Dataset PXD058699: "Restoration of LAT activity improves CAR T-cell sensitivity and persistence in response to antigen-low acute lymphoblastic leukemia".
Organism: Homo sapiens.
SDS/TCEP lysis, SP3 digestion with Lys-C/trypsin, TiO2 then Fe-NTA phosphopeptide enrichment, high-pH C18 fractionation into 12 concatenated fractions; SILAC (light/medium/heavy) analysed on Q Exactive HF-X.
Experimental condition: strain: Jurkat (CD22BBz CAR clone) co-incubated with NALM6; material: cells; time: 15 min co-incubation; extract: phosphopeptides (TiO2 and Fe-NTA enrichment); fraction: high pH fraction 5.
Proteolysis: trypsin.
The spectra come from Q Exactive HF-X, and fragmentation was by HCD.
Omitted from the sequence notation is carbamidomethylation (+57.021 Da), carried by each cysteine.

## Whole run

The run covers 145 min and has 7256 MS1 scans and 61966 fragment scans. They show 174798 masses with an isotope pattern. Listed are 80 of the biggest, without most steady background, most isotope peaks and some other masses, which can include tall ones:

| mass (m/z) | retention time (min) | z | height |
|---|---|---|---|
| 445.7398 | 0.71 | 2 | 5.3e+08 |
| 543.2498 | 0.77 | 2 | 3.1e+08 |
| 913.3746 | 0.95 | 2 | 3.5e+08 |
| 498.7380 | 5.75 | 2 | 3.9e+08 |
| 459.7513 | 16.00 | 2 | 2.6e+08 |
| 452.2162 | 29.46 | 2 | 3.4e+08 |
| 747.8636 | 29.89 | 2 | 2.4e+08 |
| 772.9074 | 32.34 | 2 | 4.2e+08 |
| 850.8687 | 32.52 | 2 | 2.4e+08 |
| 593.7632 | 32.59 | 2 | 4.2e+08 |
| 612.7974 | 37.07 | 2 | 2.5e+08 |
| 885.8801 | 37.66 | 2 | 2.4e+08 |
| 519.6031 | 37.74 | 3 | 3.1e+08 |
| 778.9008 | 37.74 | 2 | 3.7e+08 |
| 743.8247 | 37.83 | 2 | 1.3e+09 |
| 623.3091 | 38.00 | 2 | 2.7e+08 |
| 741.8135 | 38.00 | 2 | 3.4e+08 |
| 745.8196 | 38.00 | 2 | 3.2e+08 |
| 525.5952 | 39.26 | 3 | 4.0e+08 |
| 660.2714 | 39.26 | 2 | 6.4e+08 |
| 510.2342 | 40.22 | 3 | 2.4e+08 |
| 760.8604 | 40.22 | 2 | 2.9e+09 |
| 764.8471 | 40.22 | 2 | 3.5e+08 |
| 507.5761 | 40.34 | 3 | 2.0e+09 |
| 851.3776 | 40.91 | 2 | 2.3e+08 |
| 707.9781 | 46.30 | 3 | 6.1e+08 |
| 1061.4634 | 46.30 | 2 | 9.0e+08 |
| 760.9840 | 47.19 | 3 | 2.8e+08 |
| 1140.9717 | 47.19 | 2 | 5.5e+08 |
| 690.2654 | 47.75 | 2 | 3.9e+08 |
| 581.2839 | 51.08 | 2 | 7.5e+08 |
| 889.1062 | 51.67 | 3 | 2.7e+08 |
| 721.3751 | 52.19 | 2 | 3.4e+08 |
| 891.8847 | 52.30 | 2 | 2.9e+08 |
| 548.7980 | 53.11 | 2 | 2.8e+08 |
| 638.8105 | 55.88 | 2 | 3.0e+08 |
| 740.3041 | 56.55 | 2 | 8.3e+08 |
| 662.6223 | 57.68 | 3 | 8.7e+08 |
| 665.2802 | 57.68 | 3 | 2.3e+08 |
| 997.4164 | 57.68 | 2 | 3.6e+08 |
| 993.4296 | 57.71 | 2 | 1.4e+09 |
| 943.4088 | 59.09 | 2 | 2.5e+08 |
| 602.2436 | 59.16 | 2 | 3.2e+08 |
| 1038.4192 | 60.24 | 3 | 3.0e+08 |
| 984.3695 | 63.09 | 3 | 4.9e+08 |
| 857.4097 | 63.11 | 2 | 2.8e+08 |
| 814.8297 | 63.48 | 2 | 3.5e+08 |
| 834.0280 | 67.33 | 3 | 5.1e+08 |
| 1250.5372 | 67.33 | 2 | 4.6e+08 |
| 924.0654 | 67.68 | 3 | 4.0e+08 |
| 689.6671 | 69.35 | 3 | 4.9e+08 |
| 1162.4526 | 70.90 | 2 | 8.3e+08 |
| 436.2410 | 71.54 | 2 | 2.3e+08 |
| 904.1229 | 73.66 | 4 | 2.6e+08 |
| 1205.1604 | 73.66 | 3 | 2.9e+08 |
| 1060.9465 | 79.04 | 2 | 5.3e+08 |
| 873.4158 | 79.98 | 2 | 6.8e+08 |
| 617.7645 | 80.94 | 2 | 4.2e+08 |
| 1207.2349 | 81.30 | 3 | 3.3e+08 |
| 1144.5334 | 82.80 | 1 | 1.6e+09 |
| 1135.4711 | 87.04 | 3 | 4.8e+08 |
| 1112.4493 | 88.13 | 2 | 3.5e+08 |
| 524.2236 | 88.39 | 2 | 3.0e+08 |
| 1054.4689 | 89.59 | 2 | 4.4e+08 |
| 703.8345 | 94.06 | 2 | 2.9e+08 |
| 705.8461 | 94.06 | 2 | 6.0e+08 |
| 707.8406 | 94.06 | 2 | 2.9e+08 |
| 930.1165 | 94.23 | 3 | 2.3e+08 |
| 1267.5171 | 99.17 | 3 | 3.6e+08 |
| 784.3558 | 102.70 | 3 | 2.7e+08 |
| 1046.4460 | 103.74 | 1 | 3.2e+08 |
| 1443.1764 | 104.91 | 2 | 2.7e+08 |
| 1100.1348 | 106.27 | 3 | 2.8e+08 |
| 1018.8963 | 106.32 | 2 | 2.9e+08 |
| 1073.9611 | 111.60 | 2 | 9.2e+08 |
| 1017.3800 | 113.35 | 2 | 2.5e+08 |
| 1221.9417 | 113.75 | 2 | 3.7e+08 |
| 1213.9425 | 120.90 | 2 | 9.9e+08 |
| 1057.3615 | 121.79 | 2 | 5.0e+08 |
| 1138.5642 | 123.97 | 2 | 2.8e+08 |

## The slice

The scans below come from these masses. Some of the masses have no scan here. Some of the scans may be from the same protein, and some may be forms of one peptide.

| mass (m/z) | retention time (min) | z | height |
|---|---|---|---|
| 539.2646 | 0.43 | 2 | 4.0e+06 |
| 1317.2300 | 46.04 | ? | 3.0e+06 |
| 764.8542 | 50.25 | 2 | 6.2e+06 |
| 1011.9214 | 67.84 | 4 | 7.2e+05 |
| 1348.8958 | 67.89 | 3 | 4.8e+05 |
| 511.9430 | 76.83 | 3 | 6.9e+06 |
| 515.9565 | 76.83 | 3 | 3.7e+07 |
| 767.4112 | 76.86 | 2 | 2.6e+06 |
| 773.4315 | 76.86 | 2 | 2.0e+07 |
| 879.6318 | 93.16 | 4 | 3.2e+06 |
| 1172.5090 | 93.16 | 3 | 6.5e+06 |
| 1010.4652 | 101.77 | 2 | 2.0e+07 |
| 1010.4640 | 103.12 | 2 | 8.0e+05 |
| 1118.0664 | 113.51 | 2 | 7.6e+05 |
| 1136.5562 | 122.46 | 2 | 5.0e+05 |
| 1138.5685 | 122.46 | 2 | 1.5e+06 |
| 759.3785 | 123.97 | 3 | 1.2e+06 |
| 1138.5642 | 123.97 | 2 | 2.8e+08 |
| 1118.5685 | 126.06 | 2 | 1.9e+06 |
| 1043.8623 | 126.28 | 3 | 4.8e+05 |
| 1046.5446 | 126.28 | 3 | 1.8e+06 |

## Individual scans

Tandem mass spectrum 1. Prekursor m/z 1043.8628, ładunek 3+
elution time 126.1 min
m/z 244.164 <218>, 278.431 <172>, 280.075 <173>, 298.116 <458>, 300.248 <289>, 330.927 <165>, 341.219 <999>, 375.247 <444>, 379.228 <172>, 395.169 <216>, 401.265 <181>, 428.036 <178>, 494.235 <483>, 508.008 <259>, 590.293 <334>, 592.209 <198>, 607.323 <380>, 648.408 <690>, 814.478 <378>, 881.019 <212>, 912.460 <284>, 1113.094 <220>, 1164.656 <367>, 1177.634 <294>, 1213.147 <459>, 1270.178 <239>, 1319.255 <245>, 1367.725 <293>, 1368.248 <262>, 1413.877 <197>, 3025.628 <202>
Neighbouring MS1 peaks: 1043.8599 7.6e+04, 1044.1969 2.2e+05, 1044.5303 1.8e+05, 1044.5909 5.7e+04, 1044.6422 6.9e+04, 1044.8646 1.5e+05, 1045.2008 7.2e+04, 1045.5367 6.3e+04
Peak annotations: 244.164 (y2 +PK); 341.219 (y3 +P); 648.408 (y6 +PPL); 912.460 (y8 +PS(ph)); 1113.094 (y21++); 1177.634 (y22++ +E); 1213.147 (y23++ +A); 1367.725 (y26++ +PVI); 592.209 (b5); 814.478 (y8-H3PO4); 298.116 (b3-H3PO4); 395.169 (b4-H3PO4); 494.235 (b5-H3PO4); 607.323 (b6-H3PO4)
Proposed sequence: NS(ph)NPVIAELSQAINSGTLLSKPS(ph)PPLPPK
Match confidence: 90%
Protein: Phosphatase and actin regulator 4 (PHACTR4, Q8IZ21)

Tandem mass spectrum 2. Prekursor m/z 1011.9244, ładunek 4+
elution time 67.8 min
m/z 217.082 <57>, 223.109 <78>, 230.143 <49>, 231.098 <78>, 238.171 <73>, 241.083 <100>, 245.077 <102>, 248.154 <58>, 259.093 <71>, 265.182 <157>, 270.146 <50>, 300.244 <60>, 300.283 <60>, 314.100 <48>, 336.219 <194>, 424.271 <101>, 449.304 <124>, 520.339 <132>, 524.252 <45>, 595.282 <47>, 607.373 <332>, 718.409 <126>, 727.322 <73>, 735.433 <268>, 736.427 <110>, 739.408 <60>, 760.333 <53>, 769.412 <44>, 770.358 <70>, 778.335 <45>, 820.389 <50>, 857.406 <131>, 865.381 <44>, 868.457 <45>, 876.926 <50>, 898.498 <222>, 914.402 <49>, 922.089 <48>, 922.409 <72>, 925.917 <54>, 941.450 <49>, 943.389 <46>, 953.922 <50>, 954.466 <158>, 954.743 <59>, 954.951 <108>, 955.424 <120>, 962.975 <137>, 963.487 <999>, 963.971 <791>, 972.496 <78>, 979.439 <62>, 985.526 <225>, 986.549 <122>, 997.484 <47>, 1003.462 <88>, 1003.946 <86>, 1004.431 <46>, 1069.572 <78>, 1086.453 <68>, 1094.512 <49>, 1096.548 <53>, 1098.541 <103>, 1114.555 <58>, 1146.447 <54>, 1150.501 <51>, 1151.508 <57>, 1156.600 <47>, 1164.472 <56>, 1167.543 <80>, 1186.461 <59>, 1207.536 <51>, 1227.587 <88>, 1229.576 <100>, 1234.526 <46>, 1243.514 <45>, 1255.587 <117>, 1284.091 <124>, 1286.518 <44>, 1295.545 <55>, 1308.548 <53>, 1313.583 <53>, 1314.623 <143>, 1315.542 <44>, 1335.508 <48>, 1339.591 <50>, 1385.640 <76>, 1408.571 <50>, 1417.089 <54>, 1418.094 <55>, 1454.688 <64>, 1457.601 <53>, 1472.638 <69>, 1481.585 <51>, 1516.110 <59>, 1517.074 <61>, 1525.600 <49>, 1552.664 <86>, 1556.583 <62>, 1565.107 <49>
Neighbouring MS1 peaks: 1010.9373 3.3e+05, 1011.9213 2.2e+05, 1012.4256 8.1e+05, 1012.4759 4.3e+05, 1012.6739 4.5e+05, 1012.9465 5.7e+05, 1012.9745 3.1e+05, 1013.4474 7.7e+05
Peak annotations: 265.182 (y2 +NK(+4)); 336.219 (y3 +A); 449.304 (y4 +L); 520.339 (y5 +A); 607.373 (y6 +S); 735.433 (y7 +Q); 898.498 (y8 +Y); 985.526 (y9 +S); 1114.555 (y10 +E); 1229.576 (y11 +D); 1150.501 (y19++); 1255.587 (y21++ +PI); 1284.091 (y22++ +G); 259.093 (b2 +EE); 778.335 (b6); 865.381 (b7 +S); 1286.518 (b21++); 1408.571 (b23++ +DE); 248.154 (y2-NH3); 718.409 (y7-NH3); 1096.548 (y10-H2O); 1339.591 (y23-H2O++); 241.083 (b2-H2O); 760.333 (b6-H2O); 1335.508 (b22-NH3++); 1417.089 (b24-H3PO4++); 1481.585 (b25-H3PO4++); 1565.107 (b26-H2O++); 231.098 (a2)
Proposed sequence: EEEEK(+4)ESDS(ph)DSEGPIQYR(+6)DEEDEDESYQSALANK(+4)
Match confidence: 50%
Close rivals: EEEEK(+4)ESDSDS(ph)EGPIQYR(+6)DEEDEDESYQSALANK(+4) (confidence 30%); EEEEK(+4)ES(ph)DSDSEGPIQYR(+6)DEEDEDESYQSALANK(+4) (confidence 15%)
The doubt is over which residue is modified.
Protein: Phosphatase and actin regulator 4 (PHACTR4, Q8IZ21)

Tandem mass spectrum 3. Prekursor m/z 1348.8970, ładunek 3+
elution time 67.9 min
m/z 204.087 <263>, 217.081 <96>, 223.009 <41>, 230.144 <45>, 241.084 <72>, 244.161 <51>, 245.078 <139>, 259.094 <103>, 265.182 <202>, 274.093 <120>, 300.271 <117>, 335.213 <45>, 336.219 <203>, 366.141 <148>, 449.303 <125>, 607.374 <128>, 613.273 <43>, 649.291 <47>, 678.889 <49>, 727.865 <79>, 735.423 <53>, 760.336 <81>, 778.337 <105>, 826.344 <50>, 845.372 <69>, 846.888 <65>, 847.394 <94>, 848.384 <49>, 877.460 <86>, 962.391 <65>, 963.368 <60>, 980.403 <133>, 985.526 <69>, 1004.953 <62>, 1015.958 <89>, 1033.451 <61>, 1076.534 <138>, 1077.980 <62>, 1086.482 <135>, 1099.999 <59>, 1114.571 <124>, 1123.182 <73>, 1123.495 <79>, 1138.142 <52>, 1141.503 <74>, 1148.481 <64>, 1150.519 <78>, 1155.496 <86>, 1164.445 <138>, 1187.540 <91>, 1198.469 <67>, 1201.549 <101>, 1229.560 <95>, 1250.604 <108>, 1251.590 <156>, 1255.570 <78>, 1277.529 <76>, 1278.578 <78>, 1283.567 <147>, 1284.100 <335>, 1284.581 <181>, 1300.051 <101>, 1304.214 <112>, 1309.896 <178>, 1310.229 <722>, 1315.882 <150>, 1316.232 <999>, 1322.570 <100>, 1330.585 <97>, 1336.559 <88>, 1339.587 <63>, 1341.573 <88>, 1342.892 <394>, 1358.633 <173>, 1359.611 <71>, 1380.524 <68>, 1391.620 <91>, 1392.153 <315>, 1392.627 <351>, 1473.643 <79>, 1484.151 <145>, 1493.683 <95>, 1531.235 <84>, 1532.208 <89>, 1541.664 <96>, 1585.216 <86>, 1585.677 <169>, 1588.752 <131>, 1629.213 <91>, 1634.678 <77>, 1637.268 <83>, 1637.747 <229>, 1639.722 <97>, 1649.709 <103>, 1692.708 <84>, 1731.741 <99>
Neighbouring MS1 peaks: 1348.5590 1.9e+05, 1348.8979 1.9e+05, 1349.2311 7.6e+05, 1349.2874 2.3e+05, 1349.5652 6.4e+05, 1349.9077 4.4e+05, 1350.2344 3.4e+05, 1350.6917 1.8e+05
Peak annotations: 265.182 (y2 +NK(+4)); 336.219 (y3 +A); 449.303 (y4 +L); 607.374 (y6 +SA); 735.423 (y7 +Q); 985.526 (y9 +SY); 1114.571 (y10 +E); 1358.633 (y12 +ED); 1473.643 (y13 +D); 1731.741 (y15 +EE); 1004.953 (y17++ +R(+6)D); 1086.482 (y18++ +Y); 1150.519 (y19++ +Q); 1255.570 (y21++ +PI); 1284.100 (y22++ +G); 1392.153 (y24++ +SE); 259.094 (b2 +EE); 649.291 (b5 +EEK(+4)); 778.337 (b6 +E); 980.403 (b8 +SD); 1585.677 (y14-NH3); 1077.980 (y18-NH3++); 1141.503 (y19-H2O++); 1339.587 (y23-H2O++); 1484.151 (y26-H3PO4++); 1541.664 (y27-H3PO4++); 1649.709 (y29-H3PO4++); 241.084 (b2-H2O); 760.336 (b6-H2O); 962.391 (b8-H2O); 963.368 (b8-NH3); 1164.445 (b10-H3PO4); 1380.524 (b12-H3PO4); 1148.481 (b19-H2O++); 1277.529 (b21-H2O++); 1316.232 (precursor-H3PO4+++); 1342.892 (precursor-H2O+++); 217.081 (ES internal); 245.078 (DE internal)
Proposed sequence: EEEEK(+4)ESDS(ph)DSEGPIQYR(+6)DEEDEDESYQSALANK(+4)
Match confidence: 85%
Close rivals: EEEEK(+4)ESDSDS(ph)EGPIQYR(+6)DEEDEDESYQSALANK(+4) (confidence 15%)
The doubt is over which residue is modified.
Protein: Phosphatase and actin regulator 4 (PHACTR4, Q8IZ21)

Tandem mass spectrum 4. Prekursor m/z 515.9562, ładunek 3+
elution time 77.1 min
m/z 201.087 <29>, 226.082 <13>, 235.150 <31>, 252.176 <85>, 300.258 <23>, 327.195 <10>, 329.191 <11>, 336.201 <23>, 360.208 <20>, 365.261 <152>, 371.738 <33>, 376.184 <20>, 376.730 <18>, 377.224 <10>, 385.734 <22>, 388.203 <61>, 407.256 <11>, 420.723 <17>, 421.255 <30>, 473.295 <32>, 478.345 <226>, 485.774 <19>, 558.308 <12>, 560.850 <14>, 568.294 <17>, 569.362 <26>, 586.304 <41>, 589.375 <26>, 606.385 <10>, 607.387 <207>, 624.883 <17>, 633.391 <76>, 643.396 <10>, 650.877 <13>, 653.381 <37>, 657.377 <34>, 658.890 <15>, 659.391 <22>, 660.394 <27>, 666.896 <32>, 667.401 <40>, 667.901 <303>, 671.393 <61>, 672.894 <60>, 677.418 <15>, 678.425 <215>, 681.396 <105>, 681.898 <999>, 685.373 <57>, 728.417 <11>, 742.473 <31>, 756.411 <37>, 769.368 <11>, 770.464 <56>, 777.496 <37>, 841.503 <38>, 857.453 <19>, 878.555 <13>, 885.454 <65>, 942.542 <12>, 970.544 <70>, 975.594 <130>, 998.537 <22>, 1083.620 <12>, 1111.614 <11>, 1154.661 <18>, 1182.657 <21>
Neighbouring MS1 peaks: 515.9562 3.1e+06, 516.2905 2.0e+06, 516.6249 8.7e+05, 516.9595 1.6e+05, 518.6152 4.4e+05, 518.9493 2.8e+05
Peak annotations: 252.176 (y2 +AR(+6)); 365.261 (y3 +L); 478.345 (y4 +L); 607.387 (y5 +E); 678.425 (y6 +A); 777.496 (y7 +V); 975.594 (y9 +PT); 569.362 (y10++ +R(+6)); 633.391 (y11++ +Q); 769.368 (b6); 235.150 (y2-NH3); 589.375 (y5-H2O); 560.850 (y10-NH3++); 624.883 (y11-NH3++); 667.901 (y12-H3PO4++); 473.295 (b4-H3PO4); 671.393 (b6-H3PO4); 336.201 (b6-H3PO4++); 376.184 (b6-H2O++); 770.464 (b7-H3PO4); 385.734 (b7-H3PO4++); 841.503 (b8-H3PO4); 421.255 (b8-H3PO4++); 970.544 (b9-H3PO4); 485.774 (b9-H3PO4++); 1083.620 (b10-H3PO4); 201.087 (AE internal)
Proposed sequence: LS(ph)QR(+6)PTVAELLAR(+6)
Match confidence: 99%
Protein: Phosphatase and actin regulator 4 (PHACTR4, Q8IZ21)

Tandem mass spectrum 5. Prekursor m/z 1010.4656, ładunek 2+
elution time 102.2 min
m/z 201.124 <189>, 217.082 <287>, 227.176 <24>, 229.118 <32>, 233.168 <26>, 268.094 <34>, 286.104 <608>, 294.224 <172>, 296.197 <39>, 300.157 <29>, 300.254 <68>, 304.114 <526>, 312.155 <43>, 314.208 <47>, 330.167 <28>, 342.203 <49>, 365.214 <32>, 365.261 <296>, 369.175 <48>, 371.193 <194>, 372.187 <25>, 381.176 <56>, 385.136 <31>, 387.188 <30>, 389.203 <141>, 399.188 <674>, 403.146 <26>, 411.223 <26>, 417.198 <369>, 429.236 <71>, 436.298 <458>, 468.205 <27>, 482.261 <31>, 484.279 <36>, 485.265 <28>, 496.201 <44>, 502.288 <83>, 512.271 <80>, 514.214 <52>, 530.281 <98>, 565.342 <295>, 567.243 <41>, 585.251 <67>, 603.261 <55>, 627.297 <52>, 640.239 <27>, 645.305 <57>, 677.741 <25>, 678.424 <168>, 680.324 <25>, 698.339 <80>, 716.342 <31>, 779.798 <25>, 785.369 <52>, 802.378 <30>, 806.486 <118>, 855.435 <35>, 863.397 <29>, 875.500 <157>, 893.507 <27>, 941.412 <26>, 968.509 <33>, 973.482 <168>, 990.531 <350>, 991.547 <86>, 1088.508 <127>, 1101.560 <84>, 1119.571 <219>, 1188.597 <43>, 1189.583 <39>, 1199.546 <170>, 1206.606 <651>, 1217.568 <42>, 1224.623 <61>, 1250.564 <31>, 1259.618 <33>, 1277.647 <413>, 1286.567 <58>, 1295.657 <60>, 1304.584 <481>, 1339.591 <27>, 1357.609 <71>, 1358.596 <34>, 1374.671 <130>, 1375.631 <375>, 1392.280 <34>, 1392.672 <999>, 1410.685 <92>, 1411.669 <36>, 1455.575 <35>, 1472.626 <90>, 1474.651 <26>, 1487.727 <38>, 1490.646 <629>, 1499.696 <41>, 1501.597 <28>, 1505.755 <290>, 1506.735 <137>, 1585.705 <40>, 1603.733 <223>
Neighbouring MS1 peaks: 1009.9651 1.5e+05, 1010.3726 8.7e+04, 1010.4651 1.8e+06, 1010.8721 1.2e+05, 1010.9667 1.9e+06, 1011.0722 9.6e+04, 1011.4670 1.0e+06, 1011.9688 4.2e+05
Peak annotations: 294.224 (y2 +IR(+6)); 365.261 (y3 +A); 436.298 (y4 +A); 565.342 (y5 +E); 678.424 (y6 +L); 806.486 (y7 +Q); 973.482 (y8 +S(ph)); 1088.508 (y9 +D); 1304.584 (y11 +SE); 1375.631 (y12 +A); 1490.646 (y13 +D); 1603.733 (y14 +I); 217.082 (b2 +SE); 304.114 (b3 +S); 417.198 (b4 +L); 530.281 (b5 +I); 645.305 (b6 +D); 716.342 (b7 +A); 875.500 (y8-H3PO4); 990.531 (y9-H3PO4); 1119.571 (y10-H3PO4); 1199.546 (y10-H2O); 1206.606 (y11-H3PO4); 1286.567 (y11-H2O); 1277.647 (y12-H3PO4); 1358.596 (y12-NH3); 1392.672 (y13-H3PO4); 1472.626 (y13-H2O); 1505.755 (y14-H3PO4); 286.104 (b3-H2O); 399.188 (b4-H2O); 512.271 (b5-H2O); 627.297 (b6-H2O); 698.339 (b7-H2O); 785.369 (b8-H2O); 1357.609 (b13-H3PO4); 389.203 (a4); 502.288 (a5); 201.124 (SL internal); 227.176 (LI internal); 229.118 (ID internal); 296.197 (SLI-H2O internal); 300.157 (IDA internal); 312.155 (ESL-H2O internal); 314.208 (SLI internal); 330.167 (ESL internal); 342.203 (LID internal); 371.193 (QLE internal); 387.188 (IDAS internal); 403.146 (DASE internal); 429.236 (SLID internal)
Proposed sequence: SESLIDASEDS(ph)QLEAAIR(+6)
Match confidence: 99%
Protein: UBX domain-containing protein 7 (UBXN7, O94888)

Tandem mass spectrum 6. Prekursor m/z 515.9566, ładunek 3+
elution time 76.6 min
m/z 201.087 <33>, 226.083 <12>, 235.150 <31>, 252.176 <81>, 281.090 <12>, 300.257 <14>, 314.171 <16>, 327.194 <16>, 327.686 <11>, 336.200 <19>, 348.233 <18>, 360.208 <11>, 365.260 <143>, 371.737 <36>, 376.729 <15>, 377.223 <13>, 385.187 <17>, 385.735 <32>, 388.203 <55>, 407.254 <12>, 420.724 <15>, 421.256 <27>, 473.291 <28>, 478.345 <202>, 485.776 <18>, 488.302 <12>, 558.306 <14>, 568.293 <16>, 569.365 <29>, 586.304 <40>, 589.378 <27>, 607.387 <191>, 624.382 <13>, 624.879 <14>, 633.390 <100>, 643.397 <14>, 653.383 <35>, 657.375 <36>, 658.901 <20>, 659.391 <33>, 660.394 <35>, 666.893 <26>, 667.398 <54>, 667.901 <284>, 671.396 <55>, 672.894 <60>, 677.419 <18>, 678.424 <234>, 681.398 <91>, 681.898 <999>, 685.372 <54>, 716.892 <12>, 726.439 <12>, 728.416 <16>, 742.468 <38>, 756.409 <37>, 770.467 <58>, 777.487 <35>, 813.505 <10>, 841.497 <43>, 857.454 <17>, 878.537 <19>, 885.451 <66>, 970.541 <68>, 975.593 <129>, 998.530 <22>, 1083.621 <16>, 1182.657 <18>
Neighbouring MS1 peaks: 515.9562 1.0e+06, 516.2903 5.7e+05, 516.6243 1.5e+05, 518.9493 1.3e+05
The same precursor as scan 4 and at about the same time. Recurring here: that scan's y3, y4, y5, y6, y7, y9, y10++ and y11++.
Peak annotations: 252.176 (y2 +AR(+6)); 365.260 (y3 +L); 478.345 (y4 +L); 607.387 (y5 +E); 678.424 (y6 +A); 777.487 (y7 +V); 878.537 (y8 +T); 975.593 (y9 +P); 488.302 (y9++); 569.365 (y10++ +R(+6)); 633.390 (y11++ +Q); 716.892 (y12++ +S(ph)); 281.090 (b2 +LS(ph)); 385.187 (b6++); 235.150 (y2-NH3); 348.233 (y3-NH3); 589.378 (y5-H2O); 624.382 (y11-H2O++); 624.879 (y11-NH3++); 667.901 (y12-H3PO4++); 473.291 (b4-H3PO4); 671.396 (b6-H3PO4); 336.200 (b6-H3PO4++); 770.467 (b7-H3PO4); 385.735 (b7-H3PO4++); 841.497 (b8-H3PO4); 421.256 (b8-H3PO4++); 970.541 (b9-H3PO4); 485.776 (b9-H3PO4++); 1083.621 (b10-H3PO4); 201.087 (AE internal); 314.171 (AEL internal)
Proposed sequence: LS(ph)QR(+6)PTVAELLAR(+6)
Match confidence: 99%
Protein: Phosphatase and actin regulator 4 (PHACTR4, Q8IZ21)

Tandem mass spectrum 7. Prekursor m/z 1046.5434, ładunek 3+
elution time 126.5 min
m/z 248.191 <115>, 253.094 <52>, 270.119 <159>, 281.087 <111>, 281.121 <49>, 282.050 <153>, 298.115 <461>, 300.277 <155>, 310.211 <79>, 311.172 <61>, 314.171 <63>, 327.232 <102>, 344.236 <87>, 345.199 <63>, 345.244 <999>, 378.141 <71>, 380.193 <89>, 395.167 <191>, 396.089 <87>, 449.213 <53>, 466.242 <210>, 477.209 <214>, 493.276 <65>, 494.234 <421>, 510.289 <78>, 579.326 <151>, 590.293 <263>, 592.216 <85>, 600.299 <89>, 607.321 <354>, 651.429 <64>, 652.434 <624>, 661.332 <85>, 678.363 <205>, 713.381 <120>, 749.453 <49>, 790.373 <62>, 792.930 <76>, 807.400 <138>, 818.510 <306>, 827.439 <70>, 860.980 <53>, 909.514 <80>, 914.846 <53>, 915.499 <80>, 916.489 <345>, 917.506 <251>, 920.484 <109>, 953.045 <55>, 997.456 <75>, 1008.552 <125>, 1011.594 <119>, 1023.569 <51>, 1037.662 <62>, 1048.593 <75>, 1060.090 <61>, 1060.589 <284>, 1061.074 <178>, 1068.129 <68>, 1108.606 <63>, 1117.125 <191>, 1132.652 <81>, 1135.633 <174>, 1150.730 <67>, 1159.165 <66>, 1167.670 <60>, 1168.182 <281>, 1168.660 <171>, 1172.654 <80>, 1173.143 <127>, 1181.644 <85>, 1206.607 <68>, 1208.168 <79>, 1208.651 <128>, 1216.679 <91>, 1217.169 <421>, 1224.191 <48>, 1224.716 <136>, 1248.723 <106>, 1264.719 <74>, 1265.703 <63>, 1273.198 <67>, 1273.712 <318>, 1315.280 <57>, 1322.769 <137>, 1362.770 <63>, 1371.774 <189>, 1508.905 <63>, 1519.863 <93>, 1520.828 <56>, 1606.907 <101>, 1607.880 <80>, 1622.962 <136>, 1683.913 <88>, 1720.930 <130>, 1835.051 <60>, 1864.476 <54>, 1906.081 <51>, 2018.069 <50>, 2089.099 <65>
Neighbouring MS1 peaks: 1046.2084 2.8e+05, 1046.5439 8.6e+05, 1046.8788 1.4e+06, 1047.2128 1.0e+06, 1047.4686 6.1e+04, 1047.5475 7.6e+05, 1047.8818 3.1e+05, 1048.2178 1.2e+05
Relative to scan 1, the neutral mass is about 8.04 Da heavier. The peaks in common include that scan's b5. Shifted by that mass, divided by the ion's charge: that scan's y21++ to 1117.125, y22++ to 1181.644, y23++ to 1217.169, y26++ to 1371.774.
Peak annotations: 248.191 (y2 +PK(+4)); 345.244 (y3 +P); 652.434 (y6 +PPL); 916.489 (y8 +PS(ph)); 1048.593 (y9 +K(+4)); 1135.633 (y10 +S); 1248.723 (y11 +L); 1519.863 (y14 +GTL); 1606.907 (y15 +S); 1720.930 (y16 +N); 860.980 (y16++); 917.506 (y17++ +I); 953.045 (y18++ +A); 1060.589 (y20++ +SQ); 1117.125 (y21++ +L); 1181.644 (y22++ +E); 1217.169 (y23++ +A); 1273.712 (y24++ +I); 1371.774 (y26++ +PV); 914.846 (y26+++); 282.050 (b2 +NS(ph)); 396.089 (b3 +N); 592.216 (b5 +PV); 327.232 (y3-H2O); 818.510 (y8-H3PO4); 1037.662 (y10-H3PO4); 1150.730 (y11-H3PO4); 1508.905 (y15-H3PO4); 1622.962 (y16-H3PO4); 1008.552 (y19-NH3++); 1011.594 (y20-H3PO4++); 1068.129 (y21-H3PO4++); 1108.606 (y21-NH3++); 1132.652 (y22-H3PO4++); 1172.654 (y22-H2O++); 1173.143 (y22-NH3++); 1168.182 (y23-H3PO4++); 1208.168 (y23-H2O++); 1208.651 (y23-NH3++); 1224.716 (y24-H3PO4++); 1264.719 (y24-H2O++); 1322.769 (y26-H3PO4++); 1362.770 (y26-H2O++); 298.115 (b3-H3PO4); 395.167 (b4-H3PO4); 494.234 (b5-H3PO4); 607.321 (b6-H3PO4); 678.363 (b7-H3PO4); 807.400 (b8-H3PO4); 920.484 (b9-H3PO4); 1206.607 (b12-H3PO4); 310.211 (PVI internal); 311.172 (NPV internal); 314.171 (IAE internal); 510.289 (PVIAE internal)
Proposed sequence: NS(ph)NPVIAELSQAINSGTLLSK(+4)PS(ph)PPLPPK(+4)
Match confidence: 99%
Protein: Phosphatase and actin regulator 4 (PHACTR4, Q8IZ21)

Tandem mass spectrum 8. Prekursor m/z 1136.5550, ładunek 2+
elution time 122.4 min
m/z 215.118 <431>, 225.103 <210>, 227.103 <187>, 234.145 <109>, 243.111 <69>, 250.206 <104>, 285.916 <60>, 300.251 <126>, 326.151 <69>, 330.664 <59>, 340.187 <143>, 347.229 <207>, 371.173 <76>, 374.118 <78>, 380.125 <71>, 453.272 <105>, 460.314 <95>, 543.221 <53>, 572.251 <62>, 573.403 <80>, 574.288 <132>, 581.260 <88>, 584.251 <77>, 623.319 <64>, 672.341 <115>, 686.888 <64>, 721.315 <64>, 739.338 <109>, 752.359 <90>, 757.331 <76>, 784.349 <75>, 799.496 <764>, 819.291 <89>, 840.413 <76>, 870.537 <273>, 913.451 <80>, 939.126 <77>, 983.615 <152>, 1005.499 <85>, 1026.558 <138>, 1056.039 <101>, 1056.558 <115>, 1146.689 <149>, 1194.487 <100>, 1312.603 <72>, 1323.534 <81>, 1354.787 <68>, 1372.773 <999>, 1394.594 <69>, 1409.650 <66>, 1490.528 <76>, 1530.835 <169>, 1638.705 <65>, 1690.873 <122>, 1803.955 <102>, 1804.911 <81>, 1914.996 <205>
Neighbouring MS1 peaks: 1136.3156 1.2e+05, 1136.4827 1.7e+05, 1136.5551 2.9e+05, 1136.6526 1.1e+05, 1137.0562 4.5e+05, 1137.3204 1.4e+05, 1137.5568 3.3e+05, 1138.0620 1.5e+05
Peak annotations: 234.145 (y2 +SK); 347.229 (y3 +L); 460.314 (y4 +I); 573.403 (y5 +I); 799.496 (y7 +PE); 870.537 (y8 +A); 983.615 (y9 +L); 1146.689 (y10 +Y); 1372.773 (y12 +PE); 686.888 (y12++); 1530.835 (y14 +GT); 1690.873 (y15 +C); 1803.955 (y16 +L); 371.173 (b3-H3PO4); 227.103 (PE internal); 340.187 (PEI internal); 453.272 (PEII internal); 574.288 (PEYLA internal)
Proposed sequence: T(ph)WTLCGTPEYLAPEIILSK
Match confidence: 80%
Close rivals: TWT(ph)LCGTPEYLAPEIILSK (confidence 15%)
The doubt is over which residue is modified.
Protein: cAMP-dependent protein kinase catalytic subunit alpha (PRKACA, P17612) (or a close relative)

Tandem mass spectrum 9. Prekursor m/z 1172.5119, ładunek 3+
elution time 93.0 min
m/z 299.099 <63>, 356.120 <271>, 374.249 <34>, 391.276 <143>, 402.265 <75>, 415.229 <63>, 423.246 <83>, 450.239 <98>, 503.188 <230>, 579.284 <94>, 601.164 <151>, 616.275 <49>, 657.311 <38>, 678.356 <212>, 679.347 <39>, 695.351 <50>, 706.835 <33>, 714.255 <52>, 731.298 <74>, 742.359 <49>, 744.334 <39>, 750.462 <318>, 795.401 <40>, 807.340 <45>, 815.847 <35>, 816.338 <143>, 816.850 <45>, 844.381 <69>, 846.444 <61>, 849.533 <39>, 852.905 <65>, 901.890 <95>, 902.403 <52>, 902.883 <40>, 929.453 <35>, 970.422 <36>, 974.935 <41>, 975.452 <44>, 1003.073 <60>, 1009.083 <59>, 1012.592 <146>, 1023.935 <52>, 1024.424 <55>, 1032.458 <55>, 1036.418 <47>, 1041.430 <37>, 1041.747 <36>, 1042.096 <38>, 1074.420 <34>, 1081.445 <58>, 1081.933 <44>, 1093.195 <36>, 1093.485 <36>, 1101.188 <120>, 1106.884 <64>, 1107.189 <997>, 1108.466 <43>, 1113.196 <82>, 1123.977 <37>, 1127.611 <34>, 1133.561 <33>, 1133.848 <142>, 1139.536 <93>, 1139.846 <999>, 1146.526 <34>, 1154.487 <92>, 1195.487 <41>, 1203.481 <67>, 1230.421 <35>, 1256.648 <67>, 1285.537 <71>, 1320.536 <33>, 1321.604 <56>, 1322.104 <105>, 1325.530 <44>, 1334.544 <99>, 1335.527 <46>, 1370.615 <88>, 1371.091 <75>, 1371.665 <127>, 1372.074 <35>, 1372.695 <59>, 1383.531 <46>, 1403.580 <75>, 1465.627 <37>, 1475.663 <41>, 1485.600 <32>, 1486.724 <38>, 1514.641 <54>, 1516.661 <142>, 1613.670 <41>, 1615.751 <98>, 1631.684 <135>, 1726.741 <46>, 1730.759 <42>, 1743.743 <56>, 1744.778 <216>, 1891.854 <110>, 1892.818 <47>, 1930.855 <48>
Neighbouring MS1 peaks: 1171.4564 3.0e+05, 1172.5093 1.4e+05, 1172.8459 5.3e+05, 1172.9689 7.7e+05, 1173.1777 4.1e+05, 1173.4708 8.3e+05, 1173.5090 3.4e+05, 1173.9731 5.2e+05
Peak annotations: 391.276 (y3 +PLR(+6)); 750.462 (y6 +PYV); 849.533 (y7 +V); 1012.592 (y8 +Y); 1127.611 (y9 +D); 1256.648 (y10 +E); 1371.665 (y11 +D); 1486.724 (y12 +D); 1615.751 (y13 +E); 1730.759 (y14 +D); 1930.855 (y16 +AE); 1335.527 (y22++); 450.239 (b4); 579.284 (b5 +E); 678.356 (b6 +V); 846.444 (b8 +PA); 1383.531 (b24++); 374.249 (y3-NH3); 1370.615 (y24-H3PO4++); 744.334 (b14-H3PO4++); 844.381 (b16-H3PO4++); 901.890 (b17-H3PO4++); 1023.935 (b19-H3PO4++); 1081.445 (b20-H3PO4++); 1203.481 (b22-H3PO4++); 1334.544 (b24-H3PO4++); 1139.846 (precursor-H3PO4+++)
Proposed sequence: AR(+6)TDEVPAGGS(ph)R(+6)S(ph)EAEDEDDEDYVPYVPLR(+6)
Match confidence: 99%
Protein: Probable ATP-dependent RNA helicase DDX41 (DDX41, Q9UJV9)

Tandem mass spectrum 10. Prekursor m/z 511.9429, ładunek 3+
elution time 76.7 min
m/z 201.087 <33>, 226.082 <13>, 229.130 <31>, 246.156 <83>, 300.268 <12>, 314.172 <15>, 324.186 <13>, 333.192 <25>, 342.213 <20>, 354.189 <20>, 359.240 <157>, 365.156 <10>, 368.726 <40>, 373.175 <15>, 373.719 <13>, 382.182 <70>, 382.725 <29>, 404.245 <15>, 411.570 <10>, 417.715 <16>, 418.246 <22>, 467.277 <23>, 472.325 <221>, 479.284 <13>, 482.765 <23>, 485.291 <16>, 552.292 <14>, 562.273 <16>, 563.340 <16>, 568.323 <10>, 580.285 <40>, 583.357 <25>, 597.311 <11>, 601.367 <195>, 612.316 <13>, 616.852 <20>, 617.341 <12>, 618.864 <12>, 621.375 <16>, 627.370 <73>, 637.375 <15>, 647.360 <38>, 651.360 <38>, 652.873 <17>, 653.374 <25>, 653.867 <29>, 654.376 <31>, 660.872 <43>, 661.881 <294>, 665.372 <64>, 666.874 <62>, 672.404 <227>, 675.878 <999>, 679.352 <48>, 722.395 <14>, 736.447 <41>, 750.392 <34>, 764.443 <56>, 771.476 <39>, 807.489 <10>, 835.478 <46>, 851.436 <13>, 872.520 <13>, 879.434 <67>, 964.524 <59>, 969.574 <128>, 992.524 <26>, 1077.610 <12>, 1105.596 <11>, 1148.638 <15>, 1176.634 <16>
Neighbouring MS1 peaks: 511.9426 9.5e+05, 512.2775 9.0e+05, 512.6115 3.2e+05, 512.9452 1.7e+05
Peak annotations: 246.156 (y2 +AR); 359.240 (y3 +L); 472.325 (y4 +L); 601.367 (y5 +E); 672.404 (y6 +A); 771.476 (y7 +V); 872.520 (y8 +T); 969.574 (y9 +P); 485.291 (y9++); 563.340 (y10++ +R); 627.370 (y11++ +Q); 382.182 (b6++); 229.130 (y2-NH3); 342.213 (y3-NH3); 583.357 (y5-H2O); 661.881 (y12-H3PO4++); 467.277 (b4-H3PO4); 665.372 (b6-H3PO4); 333.192 (b6-H3PO4++); 373.175 (b6-H2O++); 764.443 (b7-H3PO4); 382.725 (b7-H3PO4++); 835.478 (b8-H3PO4); 418.246 (b8-H3PO4++); 964.524 (b9-H3PO4); 482.765 (b9-H3PO4++); 1077.610 (b10-H3PO4); 479.284 (precursor-H3PO4+++); 201.087 (AE internal); 314.172 (AEL internal)
Proposed sequence: LS(ph)QRPTVAELLAR
Match confidence: 99%
Protein: Phosphatase and actin regulator 4 (PHACTR4, Q8IZ21)

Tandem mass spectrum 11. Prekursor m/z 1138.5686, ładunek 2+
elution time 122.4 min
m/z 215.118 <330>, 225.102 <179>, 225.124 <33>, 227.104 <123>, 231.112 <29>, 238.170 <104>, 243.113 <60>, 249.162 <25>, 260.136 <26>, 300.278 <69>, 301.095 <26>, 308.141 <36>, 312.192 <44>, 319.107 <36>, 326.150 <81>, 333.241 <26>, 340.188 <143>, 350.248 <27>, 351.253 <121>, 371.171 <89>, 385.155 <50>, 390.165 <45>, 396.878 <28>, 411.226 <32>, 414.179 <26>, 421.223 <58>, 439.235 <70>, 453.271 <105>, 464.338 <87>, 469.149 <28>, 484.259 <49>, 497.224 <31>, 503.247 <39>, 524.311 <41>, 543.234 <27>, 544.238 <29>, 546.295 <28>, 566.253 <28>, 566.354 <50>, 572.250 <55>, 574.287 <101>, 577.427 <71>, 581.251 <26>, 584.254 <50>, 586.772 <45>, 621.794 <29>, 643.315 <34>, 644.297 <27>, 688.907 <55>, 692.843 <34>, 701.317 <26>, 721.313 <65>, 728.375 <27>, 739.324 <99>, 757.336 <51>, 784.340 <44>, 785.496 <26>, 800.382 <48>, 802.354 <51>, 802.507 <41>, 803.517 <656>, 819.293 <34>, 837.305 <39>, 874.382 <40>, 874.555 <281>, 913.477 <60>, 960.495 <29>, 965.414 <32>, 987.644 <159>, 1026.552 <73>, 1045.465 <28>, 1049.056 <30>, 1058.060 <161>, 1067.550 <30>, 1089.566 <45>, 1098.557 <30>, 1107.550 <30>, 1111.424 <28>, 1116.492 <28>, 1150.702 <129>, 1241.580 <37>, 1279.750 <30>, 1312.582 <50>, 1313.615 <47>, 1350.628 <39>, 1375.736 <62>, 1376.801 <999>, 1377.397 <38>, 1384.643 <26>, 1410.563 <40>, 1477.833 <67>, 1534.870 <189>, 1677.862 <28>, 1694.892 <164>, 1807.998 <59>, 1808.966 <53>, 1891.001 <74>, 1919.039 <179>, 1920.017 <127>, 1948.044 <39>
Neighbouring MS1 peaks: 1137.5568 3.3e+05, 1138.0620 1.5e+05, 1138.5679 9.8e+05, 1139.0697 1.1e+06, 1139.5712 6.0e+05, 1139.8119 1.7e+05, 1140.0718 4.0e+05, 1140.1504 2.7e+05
Peak annotations: 238.170 (y2 +SK(+4)); 351.253 (y3 +L); 464.338 (y4 +I); 577.427 (y5 +I); 803.517 (y7 +PE); 874.555 (y8 +A); 987.644 (y9 +L); 1150.702 (y10 +Y); 1279.750 (y11 +E); 1376.801 (y12 +P); 688.907 (y12++); 1477.833 (y13 +T); 1534.870 (y14 +G); 1694.892 (y15 +C); 1807.998 (y16 +L); 469.149 (b3 +T(ph)WT); 333.241 (y3-H2O); 1677.862 (y15-NH3); 1891.001 (y17-H2O); 371.171 (b3-H3PO4); 484.259 (b4-H3PO4); 644.297 (b5-H3PO4); 701.317 (b6-H3PO4); 802.354 (b7-H3PO4); 1089.566 (precursor-H3PO4++); 227.104 (PE internal); 301.095 (CGT-H2O internal); 319.107 (CGT internal); 340.188 (PEI internal); 390.165 (PEY internal); 411.226 (LAPE internal); 453.271 (PEII internal); 503.247 (PEYL internal); 566.354 (PEIIL internal); 574.287 (PEYLA internal)
Proposed sequence: T(ph)WTLCGTPEYLAPEIILSK(+4)
Match confidence: 60%
Close rivals: TWT(ph)LCGTPEYLAPEIILSK(+4) (confidence 35%)
The doubt is over which residue is modified.
Protein: cAMP-dependent protein kinase catalytic subunit alpha (PRKACA, P17612) (or a close relative)

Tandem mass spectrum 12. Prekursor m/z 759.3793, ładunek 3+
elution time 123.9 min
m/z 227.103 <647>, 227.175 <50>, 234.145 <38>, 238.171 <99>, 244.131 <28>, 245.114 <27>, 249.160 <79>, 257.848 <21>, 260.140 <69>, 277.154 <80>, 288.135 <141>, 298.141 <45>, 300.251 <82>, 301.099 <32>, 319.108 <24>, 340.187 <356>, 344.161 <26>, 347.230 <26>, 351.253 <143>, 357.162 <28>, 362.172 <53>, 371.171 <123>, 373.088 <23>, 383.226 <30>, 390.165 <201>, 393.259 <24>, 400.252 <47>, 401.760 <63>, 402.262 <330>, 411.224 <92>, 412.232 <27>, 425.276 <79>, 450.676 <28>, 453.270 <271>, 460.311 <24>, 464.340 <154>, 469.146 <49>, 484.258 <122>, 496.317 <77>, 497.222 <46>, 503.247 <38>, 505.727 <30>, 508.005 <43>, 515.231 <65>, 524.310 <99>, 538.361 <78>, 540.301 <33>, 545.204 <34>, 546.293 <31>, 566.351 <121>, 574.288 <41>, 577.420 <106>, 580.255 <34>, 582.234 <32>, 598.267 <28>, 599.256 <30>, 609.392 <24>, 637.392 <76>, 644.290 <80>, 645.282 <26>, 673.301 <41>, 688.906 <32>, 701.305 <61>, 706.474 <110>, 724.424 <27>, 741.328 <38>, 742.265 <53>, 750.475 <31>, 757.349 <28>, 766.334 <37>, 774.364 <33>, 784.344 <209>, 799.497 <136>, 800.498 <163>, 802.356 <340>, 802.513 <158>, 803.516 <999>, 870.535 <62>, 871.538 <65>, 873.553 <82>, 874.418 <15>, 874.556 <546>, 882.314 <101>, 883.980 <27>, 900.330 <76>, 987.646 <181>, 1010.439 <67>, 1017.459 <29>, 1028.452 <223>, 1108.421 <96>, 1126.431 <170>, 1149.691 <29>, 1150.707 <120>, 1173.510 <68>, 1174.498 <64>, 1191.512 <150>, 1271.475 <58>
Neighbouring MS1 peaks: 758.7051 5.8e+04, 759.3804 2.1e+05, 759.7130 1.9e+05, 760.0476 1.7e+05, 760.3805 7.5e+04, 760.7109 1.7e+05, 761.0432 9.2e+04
Peak annotations: 238.171 (y2 +SK(+4)); 351.253 (y3 +L); 464.340 (y4 +I); 577.420 (y5 +I); 706.474 (y6 +E); 803.516 (y7 +P); 402.262 (y7++); 874.556 (y8 +A); 987.646 (y9 +L); 1150.707 (y10 +Y); 688.906 (y12++ +PE); 288.135 (b2 +TW); 469.146 (b3 +T(ph)); 582.234 (b4 +L); 742.265 (b5 +C); 900.330 (b7 +GT); 1126.431 (b9 +PE); 393.259 (y7-H2O++); 371.171 (b3-H3PO4); 484.258 (b4-H3PO4); 644.290 (b5-H3PO4); 701.305 (b6-H3PO4); 802.356 (b7-H3PO4); 882.314 (b7-H2O); 1028.452 (b9-H3PO4); 1108.421 (b9-H2O); 1191.512 (b10-H3PO4); 1271.475 (b10-H2O); 260.140 (a2); 227.103 (PE internal); 227.175 (II internal); 249.160 (YL-CO internal); 277.154 (YL internal); 298.141 (APE internal); 301.099 (CGT-H2O internal); 319.108 (CGT internal); 340.187 (PEI internal); 390.165 (PEY internal); 411.224 (LAPE internal); 453.270 (PEII internal); 574.288 (PEYLA internal)
Proposed sequence: TWT(ph)LCGTPEYLAPEIILSK(+4)
Match confidence: 90%
Close rivals: T(ph)WTLCGTPEYLAPEIILSK(+4) (confidence 5%)
The doubt is over which residue is modified.
Protein: cAMP-dependent protein kinase catalytic subunit alpha (PRKACA, P17612) (or a close relative)

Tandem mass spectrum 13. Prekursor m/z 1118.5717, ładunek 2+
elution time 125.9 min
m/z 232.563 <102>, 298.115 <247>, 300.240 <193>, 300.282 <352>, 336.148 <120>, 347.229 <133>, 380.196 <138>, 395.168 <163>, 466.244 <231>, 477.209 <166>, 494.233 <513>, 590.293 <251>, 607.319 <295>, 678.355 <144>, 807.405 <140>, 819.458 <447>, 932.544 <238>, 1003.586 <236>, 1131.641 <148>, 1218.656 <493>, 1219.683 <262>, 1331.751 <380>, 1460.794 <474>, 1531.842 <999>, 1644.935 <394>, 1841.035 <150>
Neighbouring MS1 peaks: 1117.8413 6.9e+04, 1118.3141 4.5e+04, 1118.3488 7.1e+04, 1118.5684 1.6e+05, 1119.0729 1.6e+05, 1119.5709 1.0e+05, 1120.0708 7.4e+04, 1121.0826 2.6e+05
Peak annotations: 347.229 (y3 +LSK); 819.458 (y8); 932.544 (y9 +I); 1003.586 (y10 +A); 1131.641 (y11 +Q); 1218.656 (y12 +S); 1331.751 (y13 +L); 1460.794 (y14 +E); 1531.842 (y15 +A); 1644.935 (y16 +I); 1841.035 (y18 +PV); 298.115 (b3-H3PO4); 395.168 (b4-H3PO4); 494.233 (b5-H3PO4); 607.319 (b6-H3PO4); 678.355 (b7-H3PO4); 807.405 (b8-H3PO4)
Proposed sequence: NS(ph)NPVIAELSQAINSGTLLSK
Match confidence: 90%
Protein: Phosphatase and actin regulator 4 (PHACTR4, Q8IZ21)

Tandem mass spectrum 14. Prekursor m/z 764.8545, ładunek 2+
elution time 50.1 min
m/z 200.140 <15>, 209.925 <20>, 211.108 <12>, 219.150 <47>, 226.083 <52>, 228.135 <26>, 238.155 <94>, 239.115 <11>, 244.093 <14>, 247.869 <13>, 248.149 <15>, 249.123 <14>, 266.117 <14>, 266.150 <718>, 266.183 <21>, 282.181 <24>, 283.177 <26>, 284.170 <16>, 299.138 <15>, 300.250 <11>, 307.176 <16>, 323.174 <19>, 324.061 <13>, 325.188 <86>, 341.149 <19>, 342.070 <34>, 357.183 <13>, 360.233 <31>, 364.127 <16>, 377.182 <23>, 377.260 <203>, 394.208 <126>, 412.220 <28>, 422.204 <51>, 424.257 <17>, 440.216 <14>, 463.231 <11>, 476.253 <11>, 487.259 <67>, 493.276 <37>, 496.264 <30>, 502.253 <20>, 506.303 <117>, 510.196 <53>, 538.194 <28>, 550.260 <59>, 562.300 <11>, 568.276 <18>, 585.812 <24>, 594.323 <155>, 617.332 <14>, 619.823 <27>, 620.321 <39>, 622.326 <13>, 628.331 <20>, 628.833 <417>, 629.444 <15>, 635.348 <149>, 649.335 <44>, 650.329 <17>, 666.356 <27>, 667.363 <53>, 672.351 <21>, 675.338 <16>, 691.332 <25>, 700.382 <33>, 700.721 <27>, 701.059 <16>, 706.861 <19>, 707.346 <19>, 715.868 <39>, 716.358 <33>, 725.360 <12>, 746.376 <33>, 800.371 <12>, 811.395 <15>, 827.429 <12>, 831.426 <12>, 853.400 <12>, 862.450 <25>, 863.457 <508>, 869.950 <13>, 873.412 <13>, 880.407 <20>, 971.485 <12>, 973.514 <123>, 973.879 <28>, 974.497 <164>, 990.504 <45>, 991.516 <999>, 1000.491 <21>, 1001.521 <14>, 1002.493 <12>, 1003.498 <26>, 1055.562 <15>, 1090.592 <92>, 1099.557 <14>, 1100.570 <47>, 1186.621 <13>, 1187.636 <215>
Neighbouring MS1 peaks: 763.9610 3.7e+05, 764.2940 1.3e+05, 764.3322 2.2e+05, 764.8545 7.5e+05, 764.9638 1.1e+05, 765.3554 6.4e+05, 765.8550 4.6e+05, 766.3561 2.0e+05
Peak annotations: 377.260 (y3 +PVR(+6)); 506.303 (y4 +E); 635.348 (y5 +E); 863.457 (y7 +VE); 991.516 (y8 +Q); 496.264 (y8++); 1090.592 (y9 +V); 1187.636 (y10 +P); 594.323 (y10++); 342.070 (b3 +SSS(ph)); 538.194 (b5 +PV); 360.233 (y3-NH3); 617.332 (y5-H2O); 746.376 (y6-H2O); 973.514 (y8-H2O); 974.497 (y8-NH3); 487.259 (y8-H2O++); 585.812 (y10-NH3++); 628.833 (y11-H3PO4++); 672.351 (y12-H3PO4++); 244.093 (b3-H3PO4); 324.061 (b3-H2O); 341.149 (b4-H3PO4); 440.216 (b5-H3PO4); 568.276 (b6-H3PO4); 510.196 (a5); 715.868 (precursor-H3PO4++); 200.140 (VQ-CO internal); 228.135 (VQ internal); 325.188 (PVQ internal); 364.127 (S(ph)PV internal); 424.257 (PVQV internal)
Proposed sequence: SSS(ph)PVQVEEEPVR(+6)
Match confidence: 95%
Protein: Phosphatase and actin regulator 4 (PHACTR4, Q8IZ21)

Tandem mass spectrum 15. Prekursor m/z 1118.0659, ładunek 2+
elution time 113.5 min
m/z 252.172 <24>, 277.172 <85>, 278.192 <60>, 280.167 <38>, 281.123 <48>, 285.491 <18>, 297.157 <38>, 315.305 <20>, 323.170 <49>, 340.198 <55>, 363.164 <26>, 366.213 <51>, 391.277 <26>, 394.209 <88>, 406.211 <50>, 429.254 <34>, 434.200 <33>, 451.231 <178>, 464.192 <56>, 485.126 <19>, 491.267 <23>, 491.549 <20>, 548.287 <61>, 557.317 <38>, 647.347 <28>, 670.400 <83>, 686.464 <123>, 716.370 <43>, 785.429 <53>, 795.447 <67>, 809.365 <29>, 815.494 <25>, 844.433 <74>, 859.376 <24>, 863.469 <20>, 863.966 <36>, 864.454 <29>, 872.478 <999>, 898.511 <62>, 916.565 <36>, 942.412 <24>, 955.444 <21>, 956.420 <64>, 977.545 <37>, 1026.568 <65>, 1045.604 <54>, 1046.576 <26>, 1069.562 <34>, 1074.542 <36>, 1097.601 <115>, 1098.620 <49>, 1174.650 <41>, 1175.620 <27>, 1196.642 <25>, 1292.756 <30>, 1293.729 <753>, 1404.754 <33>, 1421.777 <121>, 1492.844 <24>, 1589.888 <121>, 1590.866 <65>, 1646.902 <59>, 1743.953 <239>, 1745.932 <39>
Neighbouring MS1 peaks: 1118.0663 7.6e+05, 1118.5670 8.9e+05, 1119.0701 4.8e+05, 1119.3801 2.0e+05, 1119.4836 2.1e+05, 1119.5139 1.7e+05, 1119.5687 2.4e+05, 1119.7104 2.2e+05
Peak annotations: 429.254 (y3 +TFR(+6)); 557.317 (y4 +Q); 670.400 (y5 +L); 785.429 (y6 +D); 898.511 (y7 +L); 1026.568 (y8 +Q); 1097.601 (y9 +A); 1293.729 (y11 +PV); 1421.777 (y12 +Q); 1492.844 (y13 +A); 1589.888 (y14 +P); 795.447 (y14++); 1646.902 (y15 +G); 1743.953 (y16 +P); 872.478 (y16++); 977.545 (y18++ +PL); 942.412 (b10); 1404.754 (y12-NH3); 863.469 (y16-H2O++); 863.966 (y16-NH3++); 281.123 (b4-H3PO4); 394.209 (b5-H3PO4); 491.267 (b6-H3PO4); 548.287 (b7-H3PO4); 716.370 (b9-H3PO4); 844.433 (b10-H3PO4); 297.157 (PAQ internal); 323.170 (PGPA internal); 451.231 (PGPAQ internal)
Proposed sequence: GGS(ph)PLPGPAQPVAQLDLQTFR(+6)
Match confidence: 99%
Protein: Cyclin-O (CCNO, P22674)

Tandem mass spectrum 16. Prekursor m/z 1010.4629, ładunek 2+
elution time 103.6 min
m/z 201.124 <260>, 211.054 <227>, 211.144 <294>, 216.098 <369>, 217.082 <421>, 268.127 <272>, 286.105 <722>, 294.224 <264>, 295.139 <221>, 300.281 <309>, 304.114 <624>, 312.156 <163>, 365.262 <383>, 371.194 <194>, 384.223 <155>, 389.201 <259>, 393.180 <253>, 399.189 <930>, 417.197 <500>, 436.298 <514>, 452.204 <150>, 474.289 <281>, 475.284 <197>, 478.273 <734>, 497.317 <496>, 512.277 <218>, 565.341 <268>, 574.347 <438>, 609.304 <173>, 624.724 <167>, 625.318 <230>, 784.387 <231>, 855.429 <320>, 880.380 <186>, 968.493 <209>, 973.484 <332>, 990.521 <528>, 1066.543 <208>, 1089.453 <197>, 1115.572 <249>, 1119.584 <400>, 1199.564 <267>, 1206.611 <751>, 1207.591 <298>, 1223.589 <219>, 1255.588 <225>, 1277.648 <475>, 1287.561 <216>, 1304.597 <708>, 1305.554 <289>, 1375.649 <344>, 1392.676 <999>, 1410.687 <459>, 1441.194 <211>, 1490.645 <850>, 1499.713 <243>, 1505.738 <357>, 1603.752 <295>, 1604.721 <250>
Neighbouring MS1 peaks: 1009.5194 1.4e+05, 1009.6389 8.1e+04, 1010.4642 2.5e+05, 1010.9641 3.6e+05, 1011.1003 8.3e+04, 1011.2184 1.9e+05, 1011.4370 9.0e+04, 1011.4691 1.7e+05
Same precursor as scan 5. Recurring here: that scan's y2, y3, y4, y5, y8, y11, y13 and y14.
Peak annotations: 294.224 (y2 +IR(+6)); 365.262 (y3 +A); 436.298 (y4 +A); 565.341 (y5 +E); 973.484 (y8 +S(ph)QL); 1304.597 (y11 +SED); 1490.645 (y13 +DA); 1603.752 (y14 +I); 217.082 (b2 +SE); 304.114 (b3 +S); 417.197 (b4 +L); 990.521 (y9-H3PO4); 1119.584 (y10-H3PO4); 1206.611 (y11-H3PO4); 1287.561 (y11-NH3); 1277.648 (y12-H3PO4); 1392.676 (y13-H3PO4); 1505.738 (y14-H3PO4); 286.105 (b3-H2O); 399.189 (b4-H2O); 512.277 (b5-H2O); 389.201 (a4); 201.124 (SL internal); 371.194 (QLE internal)
Proposed sequence: SESLIDASEDS(ph)QLEAAIR(+6)
Match confidence: 99%
Protein: UBX domain-containing protein 7 (UBXN7, O94888)

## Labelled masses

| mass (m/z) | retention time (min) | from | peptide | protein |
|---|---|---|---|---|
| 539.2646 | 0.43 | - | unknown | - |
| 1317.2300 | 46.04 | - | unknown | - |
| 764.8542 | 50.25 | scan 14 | SSS(ph)PVQVEEEPVR(+6) | PHACTR4 |
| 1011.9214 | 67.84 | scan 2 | EEEEK(+4)ESDS(ph)DSEGPIQYR(+6)DEEDEDESYQSALANK(+4) (site uncertain) | PHACTR4 |
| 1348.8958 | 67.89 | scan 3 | EEEEK(+4)ESDS(ph)DSEGPIQYR(+6)DEEDEDESYQSALANK(+4) (site uncertain) | PHACTR4 |
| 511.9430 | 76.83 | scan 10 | LS(ph)QRPTVAELLAR | PHACTR4 |
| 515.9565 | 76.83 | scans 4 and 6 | LS(ph)QR(+6)PTVAELLAR(+6) | PHACTR4 |
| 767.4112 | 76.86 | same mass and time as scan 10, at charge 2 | LS(ph)QRPTVAELLAR | PHACTR4 |
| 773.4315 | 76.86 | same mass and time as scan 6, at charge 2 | LS(ph)QR(+6)PTVAELLAR(+6) | PHACTR4 |
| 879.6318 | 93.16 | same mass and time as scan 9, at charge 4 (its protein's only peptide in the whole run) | AR(+6)TDEVPAGGS(ph)R(+6)S(ph)EAEDEDDEDYVPYVPLR(+6) | DDX41 (rests on one peptide) |
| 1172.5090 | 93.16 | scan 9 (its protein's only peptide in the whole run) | AR(+6)TDEVPAGGS(ph)R(+6)S(ph)EAEDEDDEDYVPYVPLR(+6) | DDX41 (rests on one peptide) |
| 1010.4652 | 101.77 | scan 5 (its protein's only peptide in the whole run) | SESLIDASEDS(ph)QLEAAIR(+6) | UBXN7 (rests on one peptide) |
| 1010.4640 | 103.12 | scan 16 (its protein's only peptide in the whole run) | SESLIDASEDS(ph)QLEAAIR(+6) | UBXN7 (rests on one peptide) |
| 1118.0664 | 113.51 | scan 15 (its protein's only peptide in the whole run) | GGS(ph)PLPGPAQPVAQLDLQTFR(+6) | CCNO (rests on one peptide) |
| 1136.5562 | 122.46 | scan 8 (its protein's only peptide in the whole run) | T(ph)WTLCGTPEYLAPEIILSK (site uncertain) | PRKACA (or a close relative) (rests on one peptide) |
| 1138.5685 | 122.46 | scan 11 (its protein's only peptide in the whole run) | T(ph)WTLCGTPEYLAPEIILSK(+4) (site uncertain) | PRKACA (or a close relative) (rests on one peptide) |
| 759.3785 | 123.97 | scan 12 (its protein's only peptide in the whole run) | TWT(ph)LCGTPEYLAPEIILSK(+4) (site uncertain) | PRKACA (or a close relative) (rests on one peptide) |
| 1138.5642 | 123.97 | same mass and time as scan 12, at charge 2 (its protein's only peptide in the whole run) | TWT(ph)LCGTPEYLAPEIILSK(+4) (site uncertain) | PRKACA (or a close relative) (rests on one peptide) |
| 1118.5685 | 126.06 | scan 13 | NS(ph)NPVIAELSQAINSGTLLSK | PHACTR4 |
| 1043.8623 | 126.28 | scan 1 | NS(ph)NPVIAELSQAINSGTLLSKPS(ph)PPLPPK | PHACTR4 |
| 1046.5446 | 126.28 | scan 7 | NS(ph)NPVIAELSQAINSGTLLSK(+4)PS(ph)PPLPPK(+4) | PHACTR4 |

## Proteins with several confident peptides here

- Scans 1, 2, 3, 4, 6, 7, 10, 13 and 14: 5 peptides of Phosphatase and actin regulator 4 (PHACTR4, Q8IZ21). These scans cover residues 116-128, 269-297, 508-541 and 627-639 of its 702 residues.